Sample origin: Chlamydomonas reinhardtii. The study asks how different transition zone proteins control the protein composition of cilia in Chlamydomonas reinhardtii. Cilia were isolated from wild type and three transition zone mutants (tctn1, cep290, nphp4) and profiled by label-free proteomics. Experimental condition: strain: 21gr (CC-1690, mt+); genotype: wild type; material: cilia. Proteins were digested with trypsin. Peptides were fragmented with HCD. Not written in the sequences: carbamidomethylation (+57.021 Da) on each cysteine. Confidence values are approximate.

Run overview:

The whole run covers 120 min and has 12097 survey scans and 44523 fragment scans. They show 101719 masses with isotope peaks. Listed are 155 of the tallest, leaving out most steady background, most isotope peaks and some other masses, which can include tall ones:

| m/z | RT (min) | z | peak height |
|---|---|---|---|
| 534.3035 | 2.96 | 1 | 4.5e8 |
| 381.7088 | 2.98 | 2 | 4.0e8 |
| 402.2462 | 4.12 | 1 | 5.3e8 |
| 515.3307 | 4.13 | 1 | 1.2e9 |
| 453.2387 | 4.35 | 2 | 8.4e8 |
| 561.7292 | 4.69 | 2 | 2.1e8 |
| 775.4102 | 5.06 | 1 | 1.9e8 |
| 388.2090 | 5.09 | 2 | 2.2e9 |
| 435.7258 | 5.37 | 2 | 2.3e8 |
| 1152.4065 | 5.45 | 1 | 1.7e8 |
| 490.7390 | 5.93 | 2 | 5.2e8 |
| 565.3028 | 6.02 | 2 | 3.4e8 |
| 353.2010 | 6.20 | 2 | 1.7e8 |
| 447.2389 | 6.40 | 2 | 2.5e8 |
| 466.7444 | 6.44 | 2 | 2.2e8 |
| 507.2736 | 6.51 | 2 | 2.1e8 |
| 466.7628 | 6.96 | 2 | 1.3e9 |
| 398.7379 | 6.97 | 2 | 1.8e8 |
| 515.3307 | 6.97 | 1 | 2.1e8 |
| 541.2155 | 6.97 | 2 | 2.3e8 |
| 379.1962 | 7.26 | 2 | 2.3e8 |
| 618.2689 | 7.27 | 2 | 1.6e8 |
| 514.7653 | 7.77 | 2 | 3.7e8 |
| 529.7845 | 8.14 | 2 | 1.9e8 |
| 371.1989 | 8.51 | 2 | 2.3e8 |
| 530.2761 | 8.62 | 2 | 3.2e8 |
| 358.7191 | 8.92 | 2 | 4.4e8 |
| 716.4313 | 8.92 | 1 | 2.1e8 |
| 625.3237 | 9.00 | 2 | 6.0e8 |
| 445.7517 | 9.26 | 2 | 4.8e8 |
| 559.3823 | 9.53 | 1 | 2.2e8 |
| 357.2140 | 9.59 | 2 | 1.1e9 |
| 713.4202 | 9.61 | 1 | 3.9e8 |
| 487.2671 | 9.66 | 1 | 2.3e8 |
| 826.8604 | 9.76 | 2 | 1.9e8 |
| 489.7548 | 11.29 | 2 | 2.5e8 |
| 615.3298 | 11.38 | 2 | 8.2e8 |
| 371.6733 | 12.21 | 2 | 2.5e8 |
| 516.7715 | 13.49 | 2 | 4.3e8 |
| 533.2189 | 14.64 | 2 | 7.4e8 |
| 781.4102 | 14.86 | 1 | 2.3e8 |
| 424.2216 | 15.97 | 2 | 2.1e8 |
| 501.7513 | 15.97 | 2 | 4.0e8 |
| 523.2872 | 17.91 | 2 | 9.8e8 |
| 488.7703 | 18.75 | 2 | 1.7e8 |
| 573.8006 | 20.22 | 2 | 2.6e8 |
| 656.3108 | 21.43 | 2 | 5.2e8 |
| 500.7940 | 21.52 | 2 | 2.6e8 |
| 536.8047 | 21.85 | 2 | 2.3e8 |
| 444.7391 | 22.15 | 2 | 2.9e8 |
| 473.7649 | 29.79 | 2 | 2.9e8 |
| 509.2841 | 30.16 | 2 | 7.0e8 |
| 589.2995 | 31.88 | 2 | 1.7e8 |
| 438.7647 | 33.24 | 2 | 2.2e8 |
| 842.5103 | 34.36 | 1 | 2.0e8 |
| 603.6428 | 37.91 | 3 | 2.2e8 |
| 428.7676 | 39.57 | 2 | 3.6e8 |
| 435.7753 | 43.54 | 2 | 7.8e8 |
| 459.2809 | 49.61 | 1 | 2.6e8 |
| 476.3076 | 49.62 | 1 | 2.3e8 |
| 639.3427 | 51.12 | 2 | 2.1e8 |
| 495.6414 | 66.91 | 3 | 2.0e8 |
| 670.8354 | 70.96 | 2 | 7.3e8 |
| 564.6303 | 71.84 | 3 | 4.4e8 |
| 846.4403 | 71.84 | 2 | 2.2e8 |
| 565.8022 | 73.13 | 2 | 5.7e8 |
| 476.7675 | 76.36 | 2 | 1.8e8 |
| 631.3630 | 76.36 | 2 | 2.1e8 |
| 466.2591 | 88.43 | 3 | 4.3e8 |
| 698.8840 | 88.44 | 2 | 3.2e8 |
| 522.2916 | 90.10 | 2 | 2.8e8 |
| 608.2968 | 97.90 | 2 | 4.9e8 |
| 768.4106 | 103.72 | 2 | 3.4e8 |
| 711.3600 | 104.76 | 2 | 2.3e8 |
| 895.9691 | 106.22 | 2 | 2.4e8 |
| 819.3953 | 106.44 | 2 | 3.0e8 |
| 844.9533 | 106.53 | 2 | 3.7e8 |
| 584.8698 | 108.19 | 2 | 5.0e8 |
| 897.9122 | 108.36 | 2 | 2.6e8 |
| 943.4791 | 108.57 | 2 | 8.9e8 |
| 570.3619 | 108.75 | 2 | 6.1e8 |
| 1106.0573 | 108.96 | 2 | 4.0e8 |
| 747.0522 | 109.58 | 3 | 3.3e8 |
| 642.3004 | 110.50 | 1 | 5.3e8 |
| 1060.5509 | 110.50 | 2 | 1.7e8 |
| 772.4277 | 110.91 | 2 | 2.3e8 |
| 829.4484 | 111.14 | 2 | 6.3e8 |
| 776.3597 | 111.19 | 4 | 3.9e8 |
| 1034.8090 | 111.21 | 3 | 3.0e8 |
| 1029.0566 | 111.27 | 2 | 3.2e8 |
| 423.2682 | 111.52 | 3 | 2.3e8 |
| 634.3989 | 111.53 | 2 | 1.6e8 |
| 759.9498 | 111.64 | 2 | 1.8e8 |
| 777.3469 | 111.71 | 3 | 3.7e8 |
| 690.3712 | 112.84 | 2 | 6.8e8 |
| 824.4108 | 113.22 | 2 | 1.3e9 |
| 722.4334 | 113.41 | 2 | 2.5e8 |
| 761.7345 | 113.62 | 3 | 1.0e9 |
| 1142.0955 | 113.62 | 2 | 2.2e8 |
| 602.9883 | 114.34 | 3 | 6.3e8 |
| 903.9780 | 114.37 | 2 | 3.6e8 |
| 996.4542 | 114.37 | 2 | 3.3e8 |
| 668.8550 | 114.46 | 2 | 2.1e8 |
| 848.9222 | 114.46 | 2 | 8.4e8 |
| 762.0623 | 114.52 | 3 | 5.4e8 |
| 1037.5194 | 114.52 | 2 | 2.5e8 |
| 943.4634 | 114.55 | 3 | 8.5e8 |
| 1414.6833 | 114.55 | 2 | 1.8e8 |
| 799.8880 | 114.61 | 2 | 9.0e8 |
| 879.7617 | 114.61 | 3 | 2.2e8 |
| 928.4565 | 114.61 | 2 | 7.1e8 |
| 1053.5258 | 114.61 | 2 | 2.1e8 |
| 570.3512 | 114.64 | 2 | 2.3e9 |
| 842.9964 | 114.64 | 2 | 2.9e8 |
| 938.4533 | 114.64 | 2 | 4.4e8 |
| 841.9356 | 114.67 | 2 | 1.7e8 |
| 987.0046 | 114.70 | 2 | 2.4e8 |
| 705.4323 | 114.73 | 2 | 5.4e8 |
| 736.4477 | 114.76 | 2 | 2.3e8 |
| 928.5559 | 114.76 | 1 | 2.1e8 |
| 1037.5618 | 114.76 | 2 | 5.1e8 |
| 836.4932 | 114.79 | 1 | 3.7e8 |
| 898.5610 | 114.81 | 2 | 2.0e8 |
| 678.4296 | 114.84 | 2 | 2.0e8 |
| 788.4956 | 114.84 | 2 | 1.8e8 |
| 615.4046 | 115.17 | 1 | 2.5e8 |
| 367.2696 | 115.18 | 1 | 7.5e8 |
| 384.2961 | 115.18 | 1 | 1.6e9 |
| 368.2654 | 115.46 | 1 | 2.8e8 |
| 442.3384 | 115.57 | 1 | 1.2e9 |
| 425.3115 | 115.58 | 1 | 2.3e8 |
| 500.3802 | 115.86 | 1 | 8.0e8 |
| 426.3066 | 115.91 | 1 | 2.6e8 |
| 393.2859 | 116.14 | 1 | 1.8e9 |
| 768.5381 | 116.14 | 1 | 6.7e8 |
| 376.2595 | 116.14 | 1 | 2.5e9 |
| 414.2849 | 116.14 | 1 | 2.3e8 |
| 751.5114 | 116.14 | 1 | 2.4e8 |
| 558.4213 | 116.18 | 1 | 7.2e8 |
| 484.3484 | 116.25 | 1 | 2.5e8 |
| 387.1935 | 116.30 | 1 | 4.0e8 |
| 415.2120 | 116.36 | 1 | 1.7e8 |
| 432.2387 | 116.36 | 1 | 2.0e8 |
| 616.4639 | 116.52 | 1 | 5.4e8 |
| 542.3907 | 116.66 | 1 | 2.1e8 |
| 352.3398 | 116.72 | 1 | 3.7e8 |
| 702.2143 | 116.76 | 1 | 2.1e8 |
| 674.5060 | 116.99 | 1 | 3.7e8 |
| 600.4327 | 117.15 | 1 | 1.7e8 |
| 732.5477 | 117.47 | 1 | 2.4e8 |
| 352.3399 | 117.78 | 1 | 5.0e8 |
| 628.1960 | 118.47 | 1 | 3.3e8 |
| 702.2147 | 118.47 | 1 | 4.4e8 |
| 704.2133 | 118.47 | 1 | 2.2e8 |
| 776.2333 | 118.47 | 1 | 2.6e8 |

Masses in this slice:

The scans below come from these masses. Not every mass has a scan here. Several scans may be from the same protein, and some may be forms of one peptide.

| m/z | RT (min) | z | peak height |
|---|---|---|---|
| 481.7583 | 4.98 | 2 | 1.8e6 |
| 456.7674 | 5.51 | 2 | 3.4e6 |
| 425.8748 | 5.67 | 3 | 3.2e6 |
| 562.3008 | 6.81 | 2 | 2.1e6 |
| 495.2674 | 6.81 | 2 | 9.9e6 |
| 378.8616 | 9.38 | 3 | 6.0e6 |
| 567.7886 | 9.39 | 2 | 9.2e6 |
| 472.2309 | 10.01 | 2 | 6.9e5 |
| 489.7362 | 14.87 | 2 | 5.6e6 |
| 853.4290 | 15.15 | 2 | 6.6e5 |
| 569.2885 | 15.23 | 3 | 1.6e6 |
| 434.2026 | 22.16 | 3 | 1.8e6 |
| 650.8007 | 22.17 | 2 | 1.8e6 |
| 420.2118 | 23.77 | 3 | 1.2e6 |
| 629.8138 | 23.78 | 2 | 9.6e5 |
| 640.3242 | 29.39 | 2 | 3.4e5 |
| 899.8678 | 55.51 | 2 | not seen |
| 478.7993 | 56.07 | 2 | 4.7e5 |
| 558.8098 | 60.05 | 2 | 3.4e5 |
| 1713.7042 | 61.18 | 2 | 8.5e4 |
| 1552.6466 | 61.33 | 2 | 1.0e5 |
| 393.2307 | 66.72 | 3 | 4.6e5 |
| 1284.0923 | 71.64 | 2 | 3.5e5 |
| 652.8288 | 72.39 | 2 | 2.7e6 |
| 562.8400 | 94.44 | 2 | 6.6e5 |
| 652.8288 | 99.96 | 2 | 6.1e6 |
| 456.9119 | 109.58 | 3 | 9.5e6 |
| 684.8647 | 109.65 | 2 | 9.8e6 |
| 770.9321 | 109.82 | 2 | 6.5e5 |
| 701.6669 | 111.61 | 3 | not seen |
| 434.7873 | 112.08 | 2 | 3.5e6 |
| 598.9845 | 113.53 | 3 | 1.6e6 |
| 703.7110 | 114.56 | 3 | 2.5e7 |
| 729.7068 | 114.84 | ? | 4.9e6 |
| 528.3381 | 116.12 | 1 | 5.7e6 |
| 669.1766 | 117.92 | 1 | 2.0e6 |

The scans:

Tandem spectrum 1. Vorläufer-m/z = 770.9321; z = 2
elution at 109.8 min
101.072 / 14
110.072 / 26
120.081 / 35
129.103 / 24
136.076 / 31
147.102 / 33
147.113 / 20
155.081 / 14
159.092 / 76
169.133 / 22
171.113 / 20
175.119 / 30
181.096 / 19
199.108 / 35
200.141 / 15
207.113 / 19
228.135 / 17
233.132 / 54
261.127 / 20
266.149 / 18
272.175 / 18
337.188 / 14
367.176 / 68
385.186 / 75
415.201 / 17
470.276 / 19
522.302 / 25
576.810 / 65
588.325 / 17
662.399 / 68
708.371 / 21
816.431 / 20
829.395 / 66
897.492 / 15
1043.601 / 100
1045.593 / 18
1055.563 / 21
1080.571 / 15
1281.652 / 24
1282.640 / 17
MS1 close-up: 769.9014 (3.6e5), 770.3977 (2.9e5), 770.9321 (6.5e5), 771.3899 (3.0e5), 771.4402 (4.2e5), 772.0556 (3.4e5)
Interpreted peaks:
y1 +K 147.113
y6 662.399
y10 1043.601
y10^2 522.302
b2 +PT 199.108
b3 +W 385.186
y1-H2O 129.103
b2-H2O 181.096
b3-H2O 367.176
b10-H2O 1055.563
a2 171.113
int PG 155.081
int LN-CO 200.141
int LN 228.135
int PPA 266.149
immonium H 110.072
immonium W 159.092
Peptide call: PTWLPGLNPPAHLK 75%

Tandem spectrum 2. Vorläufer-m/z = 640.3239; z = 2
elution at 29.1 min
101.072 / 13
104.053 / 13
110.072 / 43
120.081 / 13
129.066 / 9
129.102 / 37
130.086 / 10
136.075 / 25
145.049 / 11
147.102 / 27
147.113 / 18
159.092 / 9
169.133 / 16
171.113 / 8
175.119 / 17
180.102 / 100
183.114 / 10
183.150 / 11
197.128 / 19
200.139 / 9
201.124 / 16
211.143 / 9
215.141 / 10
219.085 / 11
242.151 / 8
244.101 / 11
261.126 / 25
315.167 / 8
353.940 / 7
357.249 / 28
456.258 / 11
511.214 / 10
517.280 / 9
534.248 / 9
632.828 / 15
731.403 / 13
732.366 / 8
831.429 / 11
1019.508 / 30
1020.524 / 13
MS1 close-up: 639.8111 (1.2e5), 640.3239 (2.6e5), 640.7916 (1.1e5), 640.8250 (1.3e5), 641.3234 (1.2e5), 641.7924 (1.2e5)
Interpreted peaks:
y1 +K 147.113
y3 +PI 357.249
y4 +C 517.280
y6 +NT 732.366
y7 +V 831.429
y9 +ST 1019.508
b2 +LM[+15.9949] 261.126
y1-H2O 129.102
y1-NH3 130.086
b2-CH4SO 197.128
int TVN 315.167
immonium M 104.053
Peptide call: LM[+15.9949]STVNTCPIK 99%

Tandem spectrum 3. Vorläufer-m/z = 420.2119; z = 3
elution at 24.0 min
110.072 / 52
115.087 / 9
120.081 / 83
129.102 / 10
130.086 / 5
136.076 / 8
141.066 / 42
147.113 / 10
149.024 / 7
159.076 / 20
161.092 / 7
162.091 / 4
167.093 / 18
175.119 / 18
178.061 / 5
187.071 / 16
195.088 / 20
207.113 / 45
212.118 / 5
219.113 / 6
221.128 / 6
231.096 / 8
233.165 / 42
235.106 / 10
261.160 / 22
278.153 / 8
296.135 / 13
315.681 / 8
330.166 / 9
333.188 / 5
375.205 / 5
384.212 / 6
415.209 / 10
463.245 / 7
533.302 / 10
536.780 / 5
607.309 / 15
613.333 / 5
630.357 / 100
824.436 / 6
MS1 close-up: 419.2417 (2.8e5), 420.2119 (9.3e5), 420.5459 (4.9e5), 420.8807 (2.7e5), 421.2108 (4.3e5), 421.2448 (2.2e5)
Interpreted peaks:
y1 +R 175.119
y3 +SA 333.188
y5 +SI 533.302
y6 +P 630.357
y6^2 315.681
y7^2 +H 384.212
y8 +G 824.436
y9^2 +T 463.245
y10^2 +F 536.780
b2 +AD 187.071
y6-NH3 613.333
y7-H2O^2 375.205
a2 159.076
int GH-CO 167.093
int GH 195.088
int TGH 296.135
immonium H 110.072
immonium F 120.081
Peptide call: ADFTGHPSISAR 99%

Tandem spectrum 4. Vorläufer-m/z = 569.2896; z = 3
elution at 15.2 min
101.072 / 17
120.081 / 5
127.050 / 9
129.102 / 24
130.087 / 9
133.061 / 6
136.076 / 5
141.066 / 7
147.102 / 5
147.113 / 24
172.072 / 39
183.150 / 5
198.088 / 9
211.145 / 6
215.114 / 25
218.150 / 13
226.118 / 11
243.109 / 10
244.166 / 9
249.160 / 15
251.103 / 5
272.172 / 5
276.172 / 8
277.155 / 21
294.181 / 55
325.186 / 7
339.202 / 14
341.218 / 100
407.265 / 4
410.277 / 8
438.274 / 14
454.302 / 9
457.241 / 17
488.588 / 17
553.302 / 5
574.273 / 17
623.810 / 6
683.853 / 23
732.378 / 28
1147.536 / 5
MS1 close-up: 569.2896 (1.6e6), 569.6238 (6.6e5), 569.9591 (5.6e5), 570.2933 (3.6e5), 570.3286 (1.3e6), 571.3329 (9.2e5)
Interpreted peaks:
y1 +K 147.113
y2 +A 218.150
y12^2 683.853
y13^2 +P 732.378
b3 +GGG 172.072
b4 +A 243.109
y1-H2O 129.102
y1-NH3 130.087
a4 215.114
int GAP 226.118
Peptide call: GGGAPPERPPTNEEVAK 90%

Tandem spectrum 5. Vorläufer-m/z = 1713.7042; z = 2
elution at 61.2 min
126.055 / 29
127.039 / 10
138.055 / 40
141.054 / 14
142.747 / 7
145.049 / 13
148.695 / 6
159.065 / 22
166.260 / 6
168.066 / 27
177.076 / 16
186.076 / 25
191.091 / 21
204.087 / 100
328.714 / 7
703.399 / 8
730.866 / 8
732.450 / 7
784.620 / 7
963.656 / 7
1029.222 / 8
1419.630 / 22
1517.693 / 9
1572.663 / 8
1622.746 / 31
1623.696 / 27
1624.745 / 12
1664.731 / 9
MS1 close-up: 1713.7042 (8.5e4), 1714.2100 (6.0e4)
Interpreted peaks: no ion series assigned
Peptide call: unidentified

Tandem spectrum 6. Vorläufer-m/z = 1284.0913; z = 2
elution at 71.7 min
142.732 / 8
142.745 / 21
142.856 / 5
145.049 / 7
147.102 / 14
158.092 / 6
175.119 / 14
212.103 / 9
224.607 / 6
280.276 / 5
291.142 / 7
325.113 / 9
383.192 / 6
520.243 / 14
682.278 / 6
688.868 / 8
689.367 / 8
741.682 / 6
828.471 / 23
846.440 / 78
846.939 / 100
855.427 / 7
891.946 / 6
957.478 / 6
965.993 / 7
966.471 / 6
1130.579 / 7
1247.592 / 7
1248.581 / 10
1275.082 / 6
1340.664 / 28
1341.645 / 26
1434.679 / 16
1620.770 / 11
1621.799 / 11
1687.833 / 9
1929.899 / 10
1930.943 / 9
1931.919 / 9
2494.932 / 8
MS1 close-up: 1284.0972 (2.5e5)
Interpreted peaks: no ion series assigned
Peptide call: none found

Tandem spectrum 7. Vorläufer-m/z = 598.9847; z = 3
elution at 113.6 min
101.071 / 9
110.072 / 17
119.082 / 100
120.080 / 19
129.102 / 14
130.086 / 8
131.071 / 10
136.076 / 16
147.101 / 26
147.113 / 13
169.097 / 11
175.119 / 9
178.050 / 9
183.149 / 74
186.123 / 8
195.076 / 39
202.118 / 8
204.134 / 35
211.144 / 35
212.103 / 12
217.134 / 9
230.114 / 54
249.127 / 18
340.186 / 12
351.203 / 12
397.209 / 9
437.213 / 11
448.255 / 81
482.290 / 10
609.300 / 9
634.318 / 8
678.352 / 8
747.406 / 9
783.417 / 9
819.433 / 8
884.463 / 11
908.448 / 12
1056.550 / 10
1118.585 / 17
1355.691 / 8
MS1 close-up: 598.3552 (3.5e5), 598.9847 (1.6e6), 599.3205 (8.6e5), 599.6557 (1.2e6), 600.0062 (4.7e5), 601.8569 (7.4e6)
Interpreted peaks:
y1 +K 147.113
y2 +G 204.134
y3 +F 351.203
y4 +P 448.255
y6 +AD 634.318
y7 +L 747.406
y8 +H 884.463
y10 +TA 1056.550
y13 +EGL 1355.691
y13^2 678.352
y15^2 +PI 783.417
b2 +TQ 230.114
y1-H2O 129.102
y1-NH3 130.086
y2-H2O 186.123
b2-H2O 212.103
a2 202.118
int PI-CO 183.149
int PI 211.144
int PIE 340.186
int PIEG 397.209
int HLAD 437.213
immonium Q 101.071
immonium H 110.072
immonium F 120.080
Peptide call: TQPIEGLTAHLADPFGK 99%

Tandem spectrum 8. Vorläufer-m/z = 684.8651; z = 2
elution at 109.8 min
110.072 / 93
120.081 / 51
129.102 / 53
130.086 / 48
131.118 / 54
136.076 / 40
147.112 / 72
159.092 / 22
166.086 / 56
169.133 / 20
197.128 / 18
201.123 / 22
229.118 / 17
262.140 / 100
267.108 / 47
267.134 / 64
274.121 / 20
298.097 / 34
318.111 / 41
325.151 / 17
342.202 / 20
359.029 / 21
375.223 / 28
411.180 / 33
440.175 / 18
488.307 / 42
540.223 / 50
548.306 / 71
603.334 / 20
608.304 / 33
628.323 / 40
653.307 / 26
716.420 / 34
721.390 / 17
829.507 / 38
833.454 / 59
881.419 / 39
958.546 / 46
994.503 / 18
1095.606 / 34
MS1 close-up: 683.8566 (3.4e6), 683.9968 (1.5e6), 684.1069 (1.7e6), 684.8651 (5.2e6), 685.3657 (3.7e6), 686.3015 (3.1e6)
Interpreted peaks:
y1 +K 147.112
y2 +D 262.140
y3 +L 375.223
y4 +L 488.307
y5 +D 603.334
y6 +L 716.420
y7 +I 829.507
y8 +E 958.546
y9 +H 1095.606
y9^2 548.306
y10^2 +C 628.323
b2 +IC 274.121
b3 +H 411.180
b4 +E 540.223
b5 +I 653.307
b7 +LD 881.419
b8 +L 994.503
y1-H2O 129.102
y1-NH3 130.086
int LD-CO 201.123
int LD 229.118
int HE 267.108
int CH 298.097
int ILD 342.202
immonium H 110.072
Peptide call: ICHEILDLLDK 99%

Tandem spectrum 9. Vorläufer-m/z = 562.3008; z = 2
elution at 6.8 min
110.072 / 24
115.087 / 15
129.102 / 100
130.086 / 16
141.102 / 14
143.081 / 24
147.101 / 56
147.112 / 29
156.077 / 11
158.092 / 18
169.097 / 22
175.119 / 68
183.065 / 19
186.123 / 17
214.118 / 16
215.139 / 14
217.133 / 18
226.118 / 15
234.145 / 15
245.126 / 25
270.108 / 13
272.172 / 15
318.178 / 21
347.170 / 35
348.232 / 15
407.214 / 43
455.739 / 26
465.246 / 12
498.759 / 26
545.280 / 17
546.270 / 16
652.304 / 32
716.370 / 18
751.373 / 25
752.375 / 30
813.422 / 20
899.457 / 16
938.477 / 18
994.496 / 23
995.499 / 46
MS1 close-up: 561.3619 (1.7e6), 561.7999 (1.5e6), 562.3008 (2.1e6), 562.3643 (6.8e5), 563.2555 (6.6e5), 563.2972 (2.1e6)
Interpreted peaks:
y1 +R 175.119
y5 652.304
y6 +V 751.373
y9 +GSV 994.496
b2 +KG 186.123
y1-NH3 158.092
b2-NH3 169.097
y6 M+1 752.375
y9 M+1 995.499
Peptide call: KGSVVGEQYR as its M+1 isotope 95%

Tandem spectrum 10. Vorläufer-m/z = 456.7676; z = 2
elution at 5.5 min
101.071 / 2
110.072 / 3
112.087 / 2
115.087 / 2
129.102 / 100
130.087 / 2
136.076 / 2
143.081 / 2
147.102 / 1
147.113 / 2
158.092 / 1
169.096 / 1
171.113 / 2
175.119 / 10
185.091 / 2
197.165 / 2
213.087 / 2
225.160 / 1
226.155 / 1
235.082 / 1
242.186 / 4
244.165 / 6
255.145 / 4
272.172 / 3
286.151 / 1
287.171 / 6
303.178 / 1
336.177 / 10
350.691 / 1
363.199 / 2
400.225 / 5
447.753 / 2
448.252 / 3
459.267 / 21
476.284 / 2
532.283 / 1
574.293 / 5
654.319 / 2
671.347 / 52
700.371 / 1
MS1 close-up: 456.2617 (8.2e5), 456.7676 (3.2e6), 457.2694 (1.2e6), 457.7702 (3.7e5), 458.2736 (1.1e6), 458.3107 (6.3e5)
Interpreted peaks:
y1 +R 175.119
y3 +GA 303.178
y7 671.347
y7^2 336.177
b2 +IK 242.186
y1-NH3 158.092
y3-NH3 286.151
y7-NH3 654.319
b2-NH3 225.160
p-NH3^2 448.252
immonium R-NH3 112.087
Peptide call: IKEAAPGAR 50%

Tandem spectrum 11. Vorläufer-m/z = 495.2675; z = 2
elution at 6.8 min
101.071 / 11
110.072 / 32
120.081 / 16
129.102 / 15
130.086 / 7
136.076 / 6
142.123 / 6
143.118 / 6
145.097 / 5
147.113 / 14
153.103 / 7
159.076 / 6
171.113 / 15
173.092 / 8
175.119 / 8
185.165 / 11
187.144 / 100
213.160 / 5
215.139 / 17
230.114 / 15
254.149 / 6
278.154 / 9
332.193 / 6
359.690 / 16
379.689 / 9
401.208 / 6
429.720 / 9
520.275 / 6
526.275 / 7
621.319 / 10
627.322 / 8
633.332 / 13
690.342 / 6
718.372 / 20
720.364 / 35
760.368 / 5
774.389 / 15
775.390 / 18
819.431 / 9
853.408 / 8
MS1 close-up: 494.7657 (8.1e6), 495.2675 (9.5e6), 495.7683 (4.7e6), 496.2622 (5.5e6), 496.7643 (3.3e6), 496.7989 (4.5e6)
Interpreted peaks:
y1 +K 147.113
y5 520.275
y6 +T 621.319
y7 +P 718.372
y7^2 359.690
b2 +LG 171.113
y1-H2O 129.102
y1-NH3 130.086
y9-H2O^2 429.720
b2-H2O 153.103
b3-H2O 254.149
a2 143.118
Peptide call: LGTPTTNSAK 99%

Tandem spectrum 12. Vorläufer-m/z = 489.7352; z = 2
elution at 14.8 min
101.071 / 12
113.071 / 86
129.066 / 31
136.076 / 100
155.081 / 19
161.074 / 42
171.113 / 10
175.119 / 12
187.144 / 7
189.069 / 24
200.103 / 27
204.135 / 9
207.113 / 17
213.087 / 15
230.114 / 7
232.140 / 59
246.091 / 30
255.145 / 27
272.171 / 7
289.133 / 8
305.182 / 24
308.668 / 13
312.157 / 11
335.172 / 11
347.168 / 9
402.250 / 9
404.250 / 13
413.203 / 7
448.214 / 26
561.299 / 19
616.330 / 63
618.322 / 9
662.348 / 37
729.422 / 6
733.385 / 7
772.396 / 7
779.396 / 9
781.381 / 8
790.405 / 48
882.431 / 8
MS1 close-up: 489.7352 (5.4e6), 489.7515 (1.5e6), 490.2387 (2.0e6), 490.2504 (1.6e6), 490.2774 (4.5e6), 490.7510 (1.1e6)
Interpreted peaks:
y1 +R 175.119
y2 +G 232.140
y3 +D 347.168
y4 +T 448.214
y5 +L 561.299
y6 +T 662.348
y7 +A 733.385
y8 +G 790.405
b2 +GM 189.069
b3 +G 246.091
y8-H2O 772.396
a2 161.074
int GAT 230.114
Peptide call: GMGATLTDGR 90%
Another precursor seems to contribute: AGAYPDVTGK [z=2] - b2 129.066, b3 200.103, y2 204.135, y3 305.182, y4 404.250, y6 616.330, y7 779.396

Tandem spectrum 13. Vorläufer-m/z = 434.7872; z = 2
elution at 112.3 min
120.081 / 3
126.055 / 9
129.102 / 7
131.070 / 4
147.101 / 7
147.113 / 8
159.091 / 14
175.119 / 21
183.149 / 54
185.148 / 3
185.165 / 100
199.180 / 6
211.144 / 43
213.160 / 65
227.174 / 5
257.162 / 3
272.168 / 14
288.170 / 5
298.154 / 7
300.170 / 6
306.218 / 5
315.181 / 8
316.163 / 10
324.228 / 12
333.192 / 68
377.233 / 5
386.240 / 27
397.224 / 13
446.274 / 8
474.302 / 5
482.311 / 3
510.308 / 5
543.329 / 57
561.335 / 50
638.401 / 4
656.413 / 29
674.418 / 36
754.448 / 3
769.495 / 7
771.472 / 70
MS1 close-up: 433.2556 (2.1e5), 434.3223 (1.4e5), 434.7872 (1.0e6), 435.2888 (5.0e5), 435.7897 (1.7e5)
Interpreted peaks:
y1 +K 147.113
y2 +W 333.192
y3 +I 446.274
y4 +P 543.329
y4^2 272.168
y5 +L 656.413
y6 +L 769.495
b2 +VL 213.160
y1-H2O 129.102
y2-H2O 315.181
y2-NH3 316.163
a2 185.165
int LP-CO 183.149
int LL-CO 199.180
int LP 211.144
int LL 227.174
int IW 300.170
int LLP 324.228
int PIW 397.224
int LPIW 510.308
immonium W 159.091
Peptide call: VLLPIWK 99%

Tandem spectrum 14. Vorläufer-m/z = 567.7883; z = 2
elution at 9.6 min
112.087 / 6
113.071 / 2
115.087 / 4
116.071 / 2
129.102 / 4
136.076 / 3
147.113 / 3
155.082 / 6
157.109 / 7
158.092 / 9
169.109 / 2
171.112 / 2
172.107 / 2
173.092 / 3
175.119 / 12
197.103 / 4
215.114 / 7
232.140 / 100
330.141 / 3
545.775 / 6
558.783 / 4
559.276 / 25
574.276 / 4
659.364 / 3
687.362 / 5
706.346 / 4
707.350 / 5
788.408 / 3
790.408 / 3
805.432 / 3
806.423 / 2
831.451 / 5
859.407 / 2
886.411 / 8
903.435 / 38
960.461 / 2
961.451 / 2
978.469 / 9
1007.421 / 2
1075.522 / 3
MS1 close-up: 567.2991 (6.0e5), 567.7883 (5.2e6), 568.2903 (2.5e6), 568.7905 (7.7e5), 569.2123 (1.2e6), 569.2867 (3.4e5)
Against scan 12, the neutral mass is about 156.11 Da heavier. Shared peaks include that scan's y1, y2 and y8.
Interpreted peaks:
y1 +R 175.119
y2 +G 232.140
y8 790.408
y10 +GM 978.469
b6 574.276
b7 +L 687.362
b8 +T 788.408
b9 +D 903.435
b10 +G 960.461
y1-H2O 157.109
y1-NH3 158.092
y2-NH3 215.114
y3-NH3 330.141
b2-NH3 197.103
b9-NH3 886.411
a7 659.364
p-H2O^2 558.783
p-NH3^2 559.276
int AT-H2O 155.082
int AT 173.092
immonium R-NH3 112.087
Peptide call: RGMGATLTDGR 99%

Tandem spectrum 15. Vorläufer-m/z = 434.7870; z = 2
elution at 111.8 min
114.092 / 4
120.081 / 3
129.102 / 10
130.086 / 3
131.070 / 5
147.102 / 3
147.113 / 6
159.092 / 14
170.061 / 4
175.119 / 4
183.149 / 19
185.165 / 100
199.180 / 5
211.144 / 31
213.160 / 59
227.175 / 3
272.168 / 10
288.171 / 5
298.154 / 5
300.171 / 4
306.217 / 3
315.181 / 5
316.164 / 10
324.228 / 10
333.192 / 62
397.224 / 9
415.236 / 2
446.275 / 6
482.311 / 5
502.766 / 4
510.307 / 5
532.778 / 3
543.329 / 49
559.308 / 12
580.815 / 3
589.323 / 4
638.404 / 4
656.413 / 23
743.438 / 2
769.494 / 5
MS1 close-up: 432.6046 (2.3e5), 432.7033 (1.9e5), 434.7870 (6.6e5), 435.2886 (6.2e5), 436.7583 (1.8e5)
Same precursor as scan 13. The peaks in common include that scan's b2, y1, y2, y3, y4, y4^2, y5 and y6.
Interpreted peaks:
y1 +K 147.113
y2 +W 333.192
y3 +I 446.275
y4 +P 543.329
y4^2 272.168
y5 +L 656.413
y6 +L 769.494
b2 +VL 213.160
y1-H2O 129.102
y1-NH3 130.086
y2-H2O 315.181
y2-NH3 316.164
a2 185.165
int LP-CO 183.149
int LL-CO 199.180
int LP 211.144
int LL 227.175
int IW 300.171
int LLP 324.228
int PIW 397.224
int LPIW 510.307
immonium W 159.092
Peptide call: VLLPIWK 99%

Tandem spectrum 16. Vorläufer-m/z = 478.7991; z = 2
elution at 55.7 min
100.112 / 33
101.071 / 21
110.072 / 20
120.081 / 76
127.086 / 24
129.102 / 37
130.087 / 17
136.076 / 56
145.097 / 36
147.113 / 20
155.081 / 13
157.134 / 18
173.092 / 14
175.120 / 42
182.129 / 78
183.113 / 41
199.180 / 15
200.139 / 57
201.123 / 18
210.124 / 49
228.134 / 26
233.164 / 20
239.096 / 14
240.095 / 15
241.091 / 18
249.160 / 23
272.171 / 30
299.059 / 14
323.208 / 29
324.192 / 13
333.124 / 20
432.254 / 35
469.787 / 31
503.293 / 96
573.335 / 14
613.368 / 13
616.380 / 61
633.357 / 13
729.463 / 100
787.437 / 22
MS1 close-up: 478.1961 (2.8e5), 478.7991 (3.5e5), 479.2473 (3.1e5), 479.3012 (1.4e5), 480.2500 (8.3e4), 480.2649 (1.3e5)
Interpreted peaks:
y1 +R 175.120
y4 +AVS 432.254
y5 +A 503.293
y6 +L 616.380
y7 +L 729.463
b2 +QV 228.134
b2-H2O 210.124
b3-H2O 323.208
b3-NH3 324.192
a1 101.071
a2 200.139
p-H2O^2 469.787
Peptide call: QVLLAAVSR 99%

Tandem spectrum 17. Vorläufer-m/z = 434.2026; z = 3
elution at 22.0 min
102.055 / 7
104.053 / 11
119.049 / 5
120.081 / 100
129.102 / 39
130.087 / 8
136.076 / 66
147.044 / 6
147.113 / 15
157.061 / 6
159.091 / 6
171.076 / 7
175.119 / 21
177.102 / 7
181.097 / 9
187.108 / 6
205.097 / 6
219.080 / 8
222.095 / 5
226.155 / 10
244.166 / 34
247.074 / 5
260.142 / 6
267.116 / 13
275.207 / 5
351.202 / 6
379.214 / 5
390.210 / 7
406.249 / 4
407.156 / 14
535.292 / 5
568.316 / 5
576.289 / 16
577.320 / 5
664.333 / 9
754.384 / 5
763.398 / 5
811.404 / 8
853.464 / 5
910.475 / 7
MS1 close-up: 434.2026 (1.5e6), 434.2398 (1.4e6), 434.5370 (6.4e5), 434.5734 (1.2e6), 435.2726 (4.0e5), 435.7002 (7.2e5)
Interpreted peaks:
y1 +K 147.113
y2 +K 275.207
y3 +M 406.249
y4 +E 535.292
y5 +E 664.333
y6 +V 763.398
b3 +YQD 407.156
y1-H2O 129.102
y1-NH3 130.087
immonium E 102.055
immonium M 104.053
immonium Y 136.076
Peptide call: YQDMVEEMKK 99%

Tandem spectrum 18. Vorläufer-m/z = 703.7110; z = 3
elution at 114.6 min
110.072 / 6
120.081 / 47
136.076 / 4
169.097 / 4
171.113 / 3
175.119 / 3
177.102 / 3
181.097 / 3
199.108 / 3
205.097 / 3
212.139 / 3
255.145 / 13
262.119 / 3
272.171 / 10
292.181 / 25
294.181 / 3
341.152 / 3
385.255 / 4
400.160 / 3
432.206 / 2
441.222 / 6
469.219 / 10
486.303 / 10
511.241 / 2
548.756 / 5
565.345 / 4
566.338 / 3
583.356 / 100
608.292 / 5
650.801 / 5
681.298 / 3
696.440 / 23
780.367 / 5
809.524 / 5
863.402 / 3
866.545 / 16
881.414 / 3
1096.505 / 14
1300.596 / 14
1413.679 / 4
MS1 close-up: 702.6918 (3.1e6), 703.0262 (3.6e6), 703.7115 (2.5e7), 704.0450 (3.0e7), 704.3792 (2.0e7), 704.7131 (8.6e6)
Interpreted peaks:
y1 +R 175.119
y2 +P 272.171
y3 +L 385.255
y4 +T 486.303
y5 +P 583.356
y5^2 292.181
y6 +L 696.440
y7 +L 809.524
y8 +G 866.545
b2 +PA 169.097
b4 +YH 469.219
b6 +PD 681.298
b6^2 341.152
b7 +V 780.367
b8 +T 881.414
b11 +TGG 1096.505
b11^2 548.756
b13 +FG 1300.596
b13^2 650.801
b14 +L 1413.679
y2-NH3 255.145
y5-H2O 565.345
b8-H2O 863.402
b8-H2O^2 432.206
b10-H2O^2 511.241
a4 441.222
int GL 171.113
int GF-CO 177.102
int PT-H2O 181.097
int PT 199.108
int GF 205.097
int GGF 262.119
immonium H 110.072
immonium F 120.081
immonium Y 136.076
Peptide call: PAYHPDVTTGGFGLLPTLPR 99%

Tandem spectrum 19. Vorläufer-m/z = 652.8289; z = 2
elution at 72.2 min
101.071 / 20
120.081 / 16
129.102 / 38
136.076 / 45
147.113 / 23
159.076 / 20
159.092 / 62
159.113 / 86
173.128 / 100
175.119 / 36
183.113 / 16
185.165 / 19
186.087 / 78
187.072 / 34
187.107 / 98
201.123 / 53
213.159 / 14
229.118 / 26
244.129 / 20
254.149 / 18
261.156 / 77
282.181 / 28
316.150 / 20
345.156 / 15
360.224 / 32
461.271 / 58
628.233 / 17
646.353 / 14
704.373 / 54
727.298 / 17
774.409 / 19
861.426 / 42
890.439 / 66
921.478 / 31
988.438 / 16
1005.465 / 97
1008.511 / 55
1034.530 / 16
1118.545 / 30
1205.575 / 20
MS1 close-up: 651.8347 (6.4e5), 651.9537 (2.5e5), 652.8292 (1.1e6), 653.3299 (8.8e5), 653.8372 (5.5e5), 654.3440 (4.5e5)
Interpreted peaks: no ion series assigned
Peptide call: no peptide assigned

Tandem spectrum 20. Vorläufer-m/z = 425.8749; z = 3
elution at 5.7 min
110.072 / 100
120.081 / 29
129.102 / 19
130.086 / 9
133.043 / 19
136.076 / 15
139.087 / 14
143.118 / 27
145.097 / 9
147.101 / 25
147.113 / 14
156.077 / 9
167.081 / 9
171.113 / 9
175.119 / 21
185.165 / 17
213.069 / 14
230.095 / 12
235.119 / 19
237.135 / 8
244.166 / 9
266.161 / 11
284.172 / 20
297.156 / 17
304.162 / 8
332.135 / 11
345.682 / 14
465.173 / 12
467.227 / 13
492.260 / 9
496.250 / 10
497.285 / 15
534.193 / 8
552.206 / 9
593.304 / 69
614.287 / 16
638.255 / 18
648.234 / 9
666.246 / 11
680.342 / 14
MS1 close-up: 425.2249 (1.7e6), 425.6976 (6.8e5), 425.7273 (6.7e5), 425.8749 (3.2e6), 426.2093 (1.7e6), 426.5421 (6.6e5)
Interpreted peaks:
y1 +K 147.113
y2 +H 284.172
y4 +NV 497.285
b2 +HP 235.119
b4 +DD 465.173
b5 +S 552.206
b6 +N 666.246
y1-H2O 129.102
y1-NH3 130.086
y2-H2O 266.161
b3-H2O 332.135
b5-H2O 534.193
b6-H2O 648.234
a6 638.255
immonium H 110.072
Peptide call: HPDDSNINVHK 99%

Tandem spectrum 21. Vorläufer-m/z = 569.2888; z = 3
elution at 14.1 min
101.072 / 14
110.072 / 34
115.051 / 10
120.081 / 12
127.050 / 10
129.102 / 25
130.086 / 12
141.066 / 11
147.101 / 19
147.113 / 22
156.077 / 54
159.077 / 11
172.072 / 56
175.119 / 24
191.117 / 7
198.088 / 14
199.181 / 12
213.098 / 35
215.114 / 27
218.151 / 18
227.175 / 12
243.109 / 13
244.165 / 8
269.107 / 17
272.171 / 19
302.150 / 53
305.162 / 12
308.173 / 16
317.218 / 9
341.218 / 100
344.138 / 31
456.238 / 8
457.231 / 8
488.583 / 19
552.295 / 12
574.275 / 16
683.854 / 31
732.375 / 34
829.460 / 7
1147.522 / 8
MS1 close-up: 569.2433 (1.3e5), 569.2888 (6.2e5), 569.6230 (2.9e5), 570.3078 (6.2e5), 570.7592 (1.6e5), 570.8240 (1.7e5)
The same precursor as scan 4. Shared peaks include scan 4's b3, b4, y1, y2, y12^2 and y13^2.
Interpreted peaks:
y1 +K 147.113
y2 +A 218.151
y3 +V 317.218
y12^2 683.854
y13^2 +P 732.375
b2 +GG 115.051
b3 +G 172.072
b4 +A 243.109
y1-H2O 129.102
y1-NH3 130.086
a4 215.114
Peptide call: GGGAPPERPPTNEEVAK 90%

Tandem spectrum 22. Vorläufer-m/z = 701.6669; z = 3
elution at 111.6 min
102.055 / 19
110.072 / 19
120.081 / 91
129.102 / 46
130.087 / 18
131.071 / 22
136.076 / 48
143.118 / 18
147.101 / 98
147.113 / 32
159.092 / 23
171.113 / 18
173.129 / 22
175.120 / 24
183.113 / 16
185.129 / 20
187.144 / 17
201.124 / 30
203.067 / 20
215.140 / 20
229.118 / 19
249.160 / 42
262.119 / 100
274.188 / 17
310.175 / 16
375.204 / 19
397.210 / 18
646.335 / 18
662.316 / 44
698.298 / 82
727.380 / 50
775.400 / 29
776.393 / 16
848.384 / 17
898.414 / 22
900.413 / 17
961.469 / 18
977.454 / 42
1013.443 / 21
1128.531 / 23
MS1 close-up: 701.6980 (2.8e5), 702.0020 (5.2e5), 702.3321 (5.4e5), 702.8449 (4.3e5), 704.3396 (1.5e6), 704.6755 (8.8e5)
Interpreted peaks:
y1 +K 147.113
y2 +Y 310.175
y3 +S 397.210
y6 +GED 698.298
y8 +SL 898.414
y9 +D 1013.443
b6 662.316
b7 +I 775.400
b9 +SD 977.454
y1-H2O 129.102
y1-NH3 130.087
b2-NH3 183.113
immonium E 102.055
immonium F 120.081
immonium Y 136.076
Peptide call: KAFDEAISDLDSLGEDSYK 99%

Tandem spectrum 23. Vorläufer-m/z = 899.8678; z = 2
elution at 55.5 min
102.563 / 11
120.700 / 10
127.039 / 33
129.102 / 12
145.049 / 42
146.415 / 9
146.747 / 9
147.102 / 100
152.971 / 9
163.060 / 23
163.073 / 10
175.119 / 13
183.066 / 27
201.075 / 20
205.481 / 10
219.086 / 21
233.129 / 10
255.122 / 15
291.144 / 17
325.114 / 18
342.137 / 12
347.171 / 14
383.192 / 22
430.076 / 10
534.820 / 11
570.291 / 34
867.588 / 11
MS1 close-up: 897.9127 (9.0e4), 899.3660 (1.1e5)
Interpreted peaks: no ion series assigned
Peptide call: none found

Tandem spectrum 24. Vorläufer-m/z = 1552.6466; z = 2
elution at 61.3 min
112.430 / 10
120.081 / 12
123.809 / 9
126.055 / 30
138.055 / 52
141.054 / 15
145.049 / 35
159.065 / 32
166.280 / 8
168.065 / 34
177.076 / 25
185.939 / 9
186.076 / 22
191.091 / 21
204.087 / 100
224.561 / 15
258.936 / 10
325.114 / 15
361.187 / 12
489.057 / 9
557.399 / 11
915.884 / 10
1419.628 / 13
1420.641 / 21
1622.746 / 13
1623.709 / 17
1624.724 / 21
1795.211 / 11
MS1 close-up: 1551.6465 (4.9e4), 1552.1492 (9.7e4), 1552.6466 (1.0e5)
Interpreted peaks: no ion series assigned
Peptide call: no peptide assigned

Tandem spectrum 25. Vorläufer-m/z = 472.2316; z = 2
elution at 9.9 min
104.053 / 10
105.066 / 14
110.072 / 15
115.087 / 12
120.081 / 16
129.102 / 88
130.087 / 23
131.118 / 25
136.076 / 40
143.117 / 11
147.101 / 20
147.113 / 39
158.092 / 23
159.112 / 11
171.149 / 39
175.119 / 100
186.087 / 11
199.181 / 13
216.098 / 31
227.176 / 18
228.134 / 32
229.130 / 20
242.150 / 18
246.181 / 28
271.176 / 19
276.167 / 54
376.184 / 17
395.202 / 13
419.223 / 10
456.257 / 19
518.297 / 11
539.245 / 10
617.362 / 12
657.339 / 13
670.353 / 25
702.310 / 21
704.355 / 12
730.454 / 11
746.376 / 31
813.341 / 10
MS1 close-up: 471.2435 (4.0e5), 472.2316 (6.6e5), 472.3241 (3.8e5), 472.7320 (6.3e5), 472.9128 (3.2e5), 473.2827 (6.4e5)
Interpreted peaks:
y1 +K 147.113
y3 +ND 376.184
y4 +Y 539.245
y5 +Y 702.310
b2 +LQ 242.150
y1-H2O 129.102
y1-NH3 130.087
y6-NH3 813.341
immonium Y 136.076
Peptide call: LQYYNDK 98%

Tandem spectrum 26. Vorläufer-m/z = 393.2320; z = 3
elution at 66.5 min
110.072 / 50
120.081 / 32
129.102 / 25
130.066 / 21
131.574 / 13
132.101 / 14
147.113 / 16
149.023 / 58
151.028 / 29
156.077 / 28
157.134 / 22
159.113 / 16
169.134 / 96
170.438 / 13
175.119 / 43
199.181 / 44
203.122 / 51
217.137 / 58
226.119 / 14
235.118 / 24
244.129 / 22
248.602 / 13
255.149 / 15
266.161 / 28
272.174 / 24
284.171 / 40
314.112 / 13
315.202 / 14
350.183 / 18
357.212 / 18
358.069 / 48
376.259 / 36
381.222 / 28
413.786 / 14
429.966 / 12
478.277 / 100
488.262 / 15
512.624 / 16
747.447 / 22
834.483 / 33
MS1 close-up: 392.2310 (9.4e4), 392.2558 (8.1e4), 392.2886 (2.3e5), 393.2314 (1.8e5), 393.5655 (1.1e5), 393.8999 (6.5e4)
Interpreted peaks:
y1 +K 147.113
y2 +H 284.171
y3 +P 381.222
y4 +P 478.277
y7 +GVL 747.447
y8 +S 834.483
y1-H2O 129.102
y2-H2O 266.161
a2 217.137
int VSG-H2O 226.119
int VSG 244.129
int SGVL 357.212
immonium H 110.072
Peptide call: LMVSGVLPPHK 99%

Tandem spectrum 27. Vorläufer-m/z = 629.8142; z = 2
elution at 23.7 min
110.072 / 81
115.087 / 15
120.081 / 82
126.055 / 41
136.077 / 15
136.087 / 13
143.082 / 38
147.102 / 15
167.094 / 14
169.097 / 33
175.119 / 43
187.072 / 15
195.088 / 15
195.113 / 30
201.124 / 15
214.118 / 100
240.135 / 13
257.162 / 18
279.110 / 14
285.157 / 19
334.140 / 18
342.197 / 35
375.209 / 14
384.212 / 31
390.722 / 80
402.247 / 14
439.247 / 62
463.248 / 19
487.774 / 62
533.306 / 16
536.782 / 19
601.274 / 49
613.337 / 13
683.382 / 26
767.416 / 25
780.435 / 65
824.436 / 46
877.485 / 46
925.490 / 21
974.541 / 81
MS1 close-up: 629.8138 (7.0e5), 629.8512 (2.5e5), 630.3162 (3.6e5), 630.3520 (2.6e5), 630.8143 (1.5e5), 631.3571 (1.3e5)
The same neutral mass as scan 3, at another charge and at about the same time. Recurring here: that scan's b2, y1, y5, y7^2, y8, y9^2 and y10^2.
Interpreted peaks:
y1 +R 175.119
y5 533.306
y7 +HP 767.416
y7^2 384.212
y8 +G 824.436
y9 +T 925.490
y9^2 463.248
y10^2 +F 536.782
b2 +AD 187.072
b3 +F 334.140
y6-NH3 613.337
y7-H2O^2 375.209
immonium H 110.072
immonium F 120.081
Peptide call: ADFTGHPSISAR 99%

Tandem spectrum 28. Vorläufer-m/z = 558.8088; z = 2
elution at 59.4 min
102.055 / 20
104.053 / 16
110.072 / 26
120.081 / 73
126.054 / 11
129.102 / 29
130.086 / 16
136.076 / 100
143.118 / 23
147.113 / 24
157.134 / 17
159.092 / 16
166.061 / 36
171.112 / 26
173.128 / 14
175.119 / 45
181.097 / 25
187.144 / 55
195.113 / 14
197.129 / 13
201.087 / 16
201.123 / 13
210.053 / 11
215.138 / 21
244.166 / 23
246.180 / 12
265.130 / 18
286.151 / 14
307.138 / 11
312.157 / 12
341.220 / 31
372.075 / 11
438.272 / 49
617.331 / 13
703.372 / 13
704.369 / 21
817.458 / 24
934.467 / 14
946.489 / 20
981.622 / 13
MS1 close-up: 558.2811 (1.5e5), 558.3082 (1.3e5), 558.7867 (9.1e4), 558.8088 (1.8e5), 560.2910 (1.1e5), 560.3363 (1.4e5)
Interpreted peaks: no ion series assigned
Peptide call: unassigned

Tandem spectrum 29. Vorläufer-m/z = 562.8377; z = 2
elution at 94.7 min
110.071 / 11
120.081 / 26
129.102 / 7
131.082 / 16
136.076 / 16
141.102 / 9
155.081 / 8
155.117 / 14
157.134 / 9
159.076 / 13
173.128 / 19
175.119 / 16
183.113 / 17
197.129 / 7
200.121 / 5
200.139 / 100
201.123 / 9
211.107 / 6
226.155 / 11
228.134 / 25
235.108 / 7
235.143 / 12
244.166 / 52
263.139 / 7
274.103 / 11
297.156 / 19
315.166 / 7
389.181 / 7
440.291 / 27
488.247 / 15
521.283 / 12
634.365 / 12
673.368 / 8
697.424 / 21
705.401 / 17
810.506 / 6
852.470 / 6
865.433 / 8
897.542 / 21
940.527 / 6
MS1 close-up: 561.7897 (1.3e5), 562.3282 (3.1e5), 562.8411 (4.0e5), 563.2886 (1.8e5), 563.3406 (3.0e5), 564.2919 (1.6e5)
Interpreted peaks:
y2 +PK 244.166
y4 +PV 440.291
y7 +GTV 697.424
y8 +I 810.506
y9 +S 897.542
b2 +NI 228.134
b3 +S 315.166
y1-H2O 129.102
y2-H2O 226.155
b2-NH3 211.107
b3-H2O 297.156
a2 200.139
int GT-CO 131.082
int GT 159.076
int IS-CO 173.128
int IS-H2O 183.113
int VP 197.129
int IS 201.123
Peptide call: NISIGTVPVPK 99%

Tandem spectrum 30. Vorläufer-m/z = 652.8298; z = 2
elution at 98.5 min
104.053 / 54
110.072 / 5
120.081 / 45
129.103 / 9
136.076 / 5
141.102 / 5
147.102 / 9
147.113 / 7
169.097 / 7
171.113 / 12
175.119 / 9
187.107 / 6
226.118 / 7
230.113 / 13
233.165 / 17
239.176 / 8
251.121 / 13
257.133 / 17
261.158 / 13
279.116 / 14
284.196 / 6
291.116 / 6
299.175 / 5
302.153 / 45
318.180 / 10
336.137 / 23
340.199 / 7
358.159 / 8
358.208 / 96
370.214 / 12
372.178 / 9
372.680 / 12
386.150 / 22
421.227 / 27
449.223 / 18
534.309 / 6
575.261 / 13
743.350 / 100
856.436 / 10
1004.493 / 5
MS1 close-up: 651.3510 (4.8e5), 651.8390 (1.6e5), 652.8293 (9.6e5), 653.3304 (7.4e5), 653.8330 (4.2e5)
Interpreted peaks:
y1 +K 147.113
y3 +GG 261.158
y4 +P 358.208
y6 +GC 575.261
y8 +PA 743.350
y8^2 372.178
y9 +I 856.436
b2 +LG 171.113
b3 +M 302.153
b4 +F 449.223
y1-H2O 129.103
y2-NH3 187.107
y4-H2O 340.199
a4 421.227
int PA-CO 141.102
int PA 169.097
int PAG 226.118
int MF-CO 251.121
int MF 279.116
int GMF 336.137
int PAGC 386.150
immonium M 104.053
immonium F 120.081
Peptide call: LGMFIPAGCPGGK 99%

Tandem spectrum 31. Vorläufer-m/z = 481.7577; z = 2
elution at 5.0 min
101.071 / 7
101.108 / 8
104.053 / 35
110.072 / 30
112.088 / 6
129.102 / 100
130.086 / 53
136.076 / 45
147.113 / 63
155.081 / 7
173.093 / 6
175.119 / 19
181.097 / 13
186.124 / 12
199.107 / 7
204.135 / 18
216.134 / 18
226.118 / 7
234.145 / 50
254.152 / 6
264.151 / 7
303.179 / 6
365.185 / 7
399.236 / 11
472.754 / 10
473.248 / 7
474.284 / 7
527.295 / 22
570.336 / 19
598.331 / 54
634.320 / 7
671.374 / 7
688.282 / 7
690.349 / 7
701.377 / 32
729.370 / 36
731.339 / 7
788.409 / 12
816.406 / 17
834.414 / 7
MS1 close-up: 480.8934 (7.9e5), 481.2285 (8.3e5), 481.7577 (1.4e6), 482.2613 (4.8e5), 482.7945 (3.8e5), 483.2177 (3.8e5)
Interpreted peaks:
y1 +K 147.113
y2 +S 234.145
y3 +M 365.185
b3 +RLE 399.236
b4 +Q 527.295
b4^2 264.151
b5 +A 598.331
b6 +M 729.370
b7 +S 816.406
y1-H2O 129.102
y1-NH3 130.086
y2-H2O 216.134
a5 570.336
a6 701.377
a7 788.409
p-H2O^2 472.754
p-NH3^2 473.248
immonium Q 101.071
immonium K 101.108
immonium M 104.053
immonium R-NH3 112.088
Peptide call: RLEQAMSK 99%

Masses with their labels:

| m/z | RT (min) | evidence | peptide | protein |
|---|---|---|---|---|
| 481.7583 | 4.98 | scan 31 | RLEQAMSK | DSBA-like thioredoxin domain-containing protein (A0A2K3D5Y7) |
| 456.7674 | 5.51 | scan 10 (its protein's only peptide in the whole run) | IKEAAPGAR (uncertain) | Uncharacterized protein (A0A2K3CQZ5), if the peptide is right (rests on one peptide) |
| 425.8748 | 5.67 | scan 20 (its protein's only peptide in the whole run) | HPDDSNINVHK | Ysc84 actin-binding domain-containing protein (A0A2K3D6V3) (rests on one peptide) |
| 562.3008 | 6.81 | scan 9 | KGSVVGEQYR as its M+1 isotope | Uncharacterized protein (A8JFQ9) |
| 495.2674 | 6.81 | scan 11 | LGTPTTNSAK | Uncharacterized protein (A8JEF5) |
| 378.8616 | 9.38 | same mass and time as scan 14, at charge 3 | RGMGATLTDGR | Uncharacterized protein (A8J0T8) |
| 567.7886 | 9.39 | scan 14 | RGMGATLTDGR | Uncharacterized protein (A8J0T8) |
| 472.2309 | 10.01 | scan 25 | LQYYNDK | DSBA-like thioredoxin domain-containing protein (A0A2K3D5Y7) |
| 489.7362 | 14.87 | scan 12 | GMGATLTDGR | Uncharacterized protein (A8J0T8) |
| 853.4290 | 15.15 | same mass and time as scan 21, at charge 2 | GGGAPPERPPTNEEVAK | Uncharacterized protein (A8JFQ9) |
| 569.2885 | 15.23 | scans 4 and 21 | GGGAPPERPPTNEEVAK | Uncharacterized protein (A8JFQ9) |
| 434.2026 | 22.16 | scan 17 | YQDMVEEMKK | erb14 |
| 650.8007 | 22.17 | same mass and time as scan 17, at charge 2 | YQDMVEEMKK | erb14 |
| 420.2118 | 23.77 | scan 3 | ADFTGHPSISAR | Uncharacterized protein (A8JFQ9) |
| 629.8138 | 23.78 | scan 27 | ADFTGHPSISAR | Uncharacterized protein (A8JFQ9) |
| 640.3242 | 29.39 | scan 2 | LM[+15.9949]STVNTCPIK | Uncharacterized protein (A8JEF5) |
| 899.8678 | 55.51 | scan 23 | no label | - |
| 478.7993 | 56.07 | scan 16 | QVLLAAVSR | DSBA-like thioredoxin domain-containing protein (A0A2K3D5Y7) |
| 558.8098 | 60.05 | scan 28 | no label | - |
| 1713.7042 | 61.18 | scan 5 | no label | - |
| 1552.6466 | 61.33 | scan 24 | no label | - |
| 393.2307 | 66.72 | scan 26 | LMVSGVLPPHK | Enoyl reductase (ER) domain-containing protein (A8J6Y3) |
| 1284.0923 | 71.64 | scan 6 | no label | - |
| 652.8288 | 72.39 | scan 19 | no label | - |
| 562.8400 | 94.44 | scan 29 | NISIGTVPVPK | Enoyl reductase (ER) domain-containing protein (A8J6Y3) |
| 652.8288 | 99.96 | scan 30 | LGMFIPAGCPGGK | Uncharacterized protein (A8J0T8) |
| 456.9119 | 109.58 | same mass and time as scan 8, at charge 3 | ICHEILDLLDK | erb14 |
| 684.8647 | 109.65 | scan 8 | ICHEILDLLDK | erb14 |
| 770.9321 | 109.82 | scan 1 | PTWLPGLNPPAHLK (uncertain) | Chlorophyll a-b binding protein, chloroplastic (Q8S567), if the peptide is right |
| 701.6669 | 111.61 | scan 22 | KAFDEAISDLDSLGEDSYK | erb14 |
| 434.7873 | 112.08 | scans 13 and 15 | VLLPIWK | Uncharacterized protein (A8JFQ9) |
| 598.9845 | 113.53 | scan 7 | TQPIEGLTAHLADPFGK | Chlorophyll a-b binding protein, chloroplastic (Q8S567) |
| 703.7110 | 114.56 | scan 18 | PAYHPDVTTGGFGLLPTLPR | Uncharacterized protein (A8J0T8) |
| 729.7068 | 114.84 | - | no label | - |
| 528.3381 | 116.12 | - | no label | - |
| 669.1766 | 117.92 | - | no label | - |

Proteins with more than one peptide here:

- Scans 2 and 11: 2 peptides of Uncharacterized protein (CHLRE_11g467725v5, A8JEF5). These scans cover residues 48-57 and 271-281 of its 430 residues.
- Scans 3, 4, 9, 13, 15, 21 and 27: 4 peptides of Uncharacterized protein (CHLRE_11g475150v5, A8JFQ9). These scans cover residues 17-26, 34-50, 128-134 and 176-187 of its 361 residues.
- Scans 8, 17 and 22: 3 peptides of 14-3-3-like protein (erb14, Q7X7A7). These scans cover residues 23-32, 101-111 and 201-219 of its 247 residues.
- Scans 12, 14, 18 and 30: 4 peptides of Uncharacterized protein (CHLRE_02g144450v5, A8J0T8). These scans cover residues 150-193 of its 196 residues.
- Scans 16, 25 and 31: 3 peptides of DSBA-like thioredoxin domain-containing protein (CHLRE_12g553700v5, A0A2K3D5Y7). These scans cover residues 27-34, 62-68 and 142-150 of its 215 residues.
- Scans 26 and 29: 2 peptides of Enoyl reductase (ER) domain-containing protein (CHLRE_11g476550v5, A8J6Y3). These scans cover residues 23-33 and 308-318 of its 347 residues.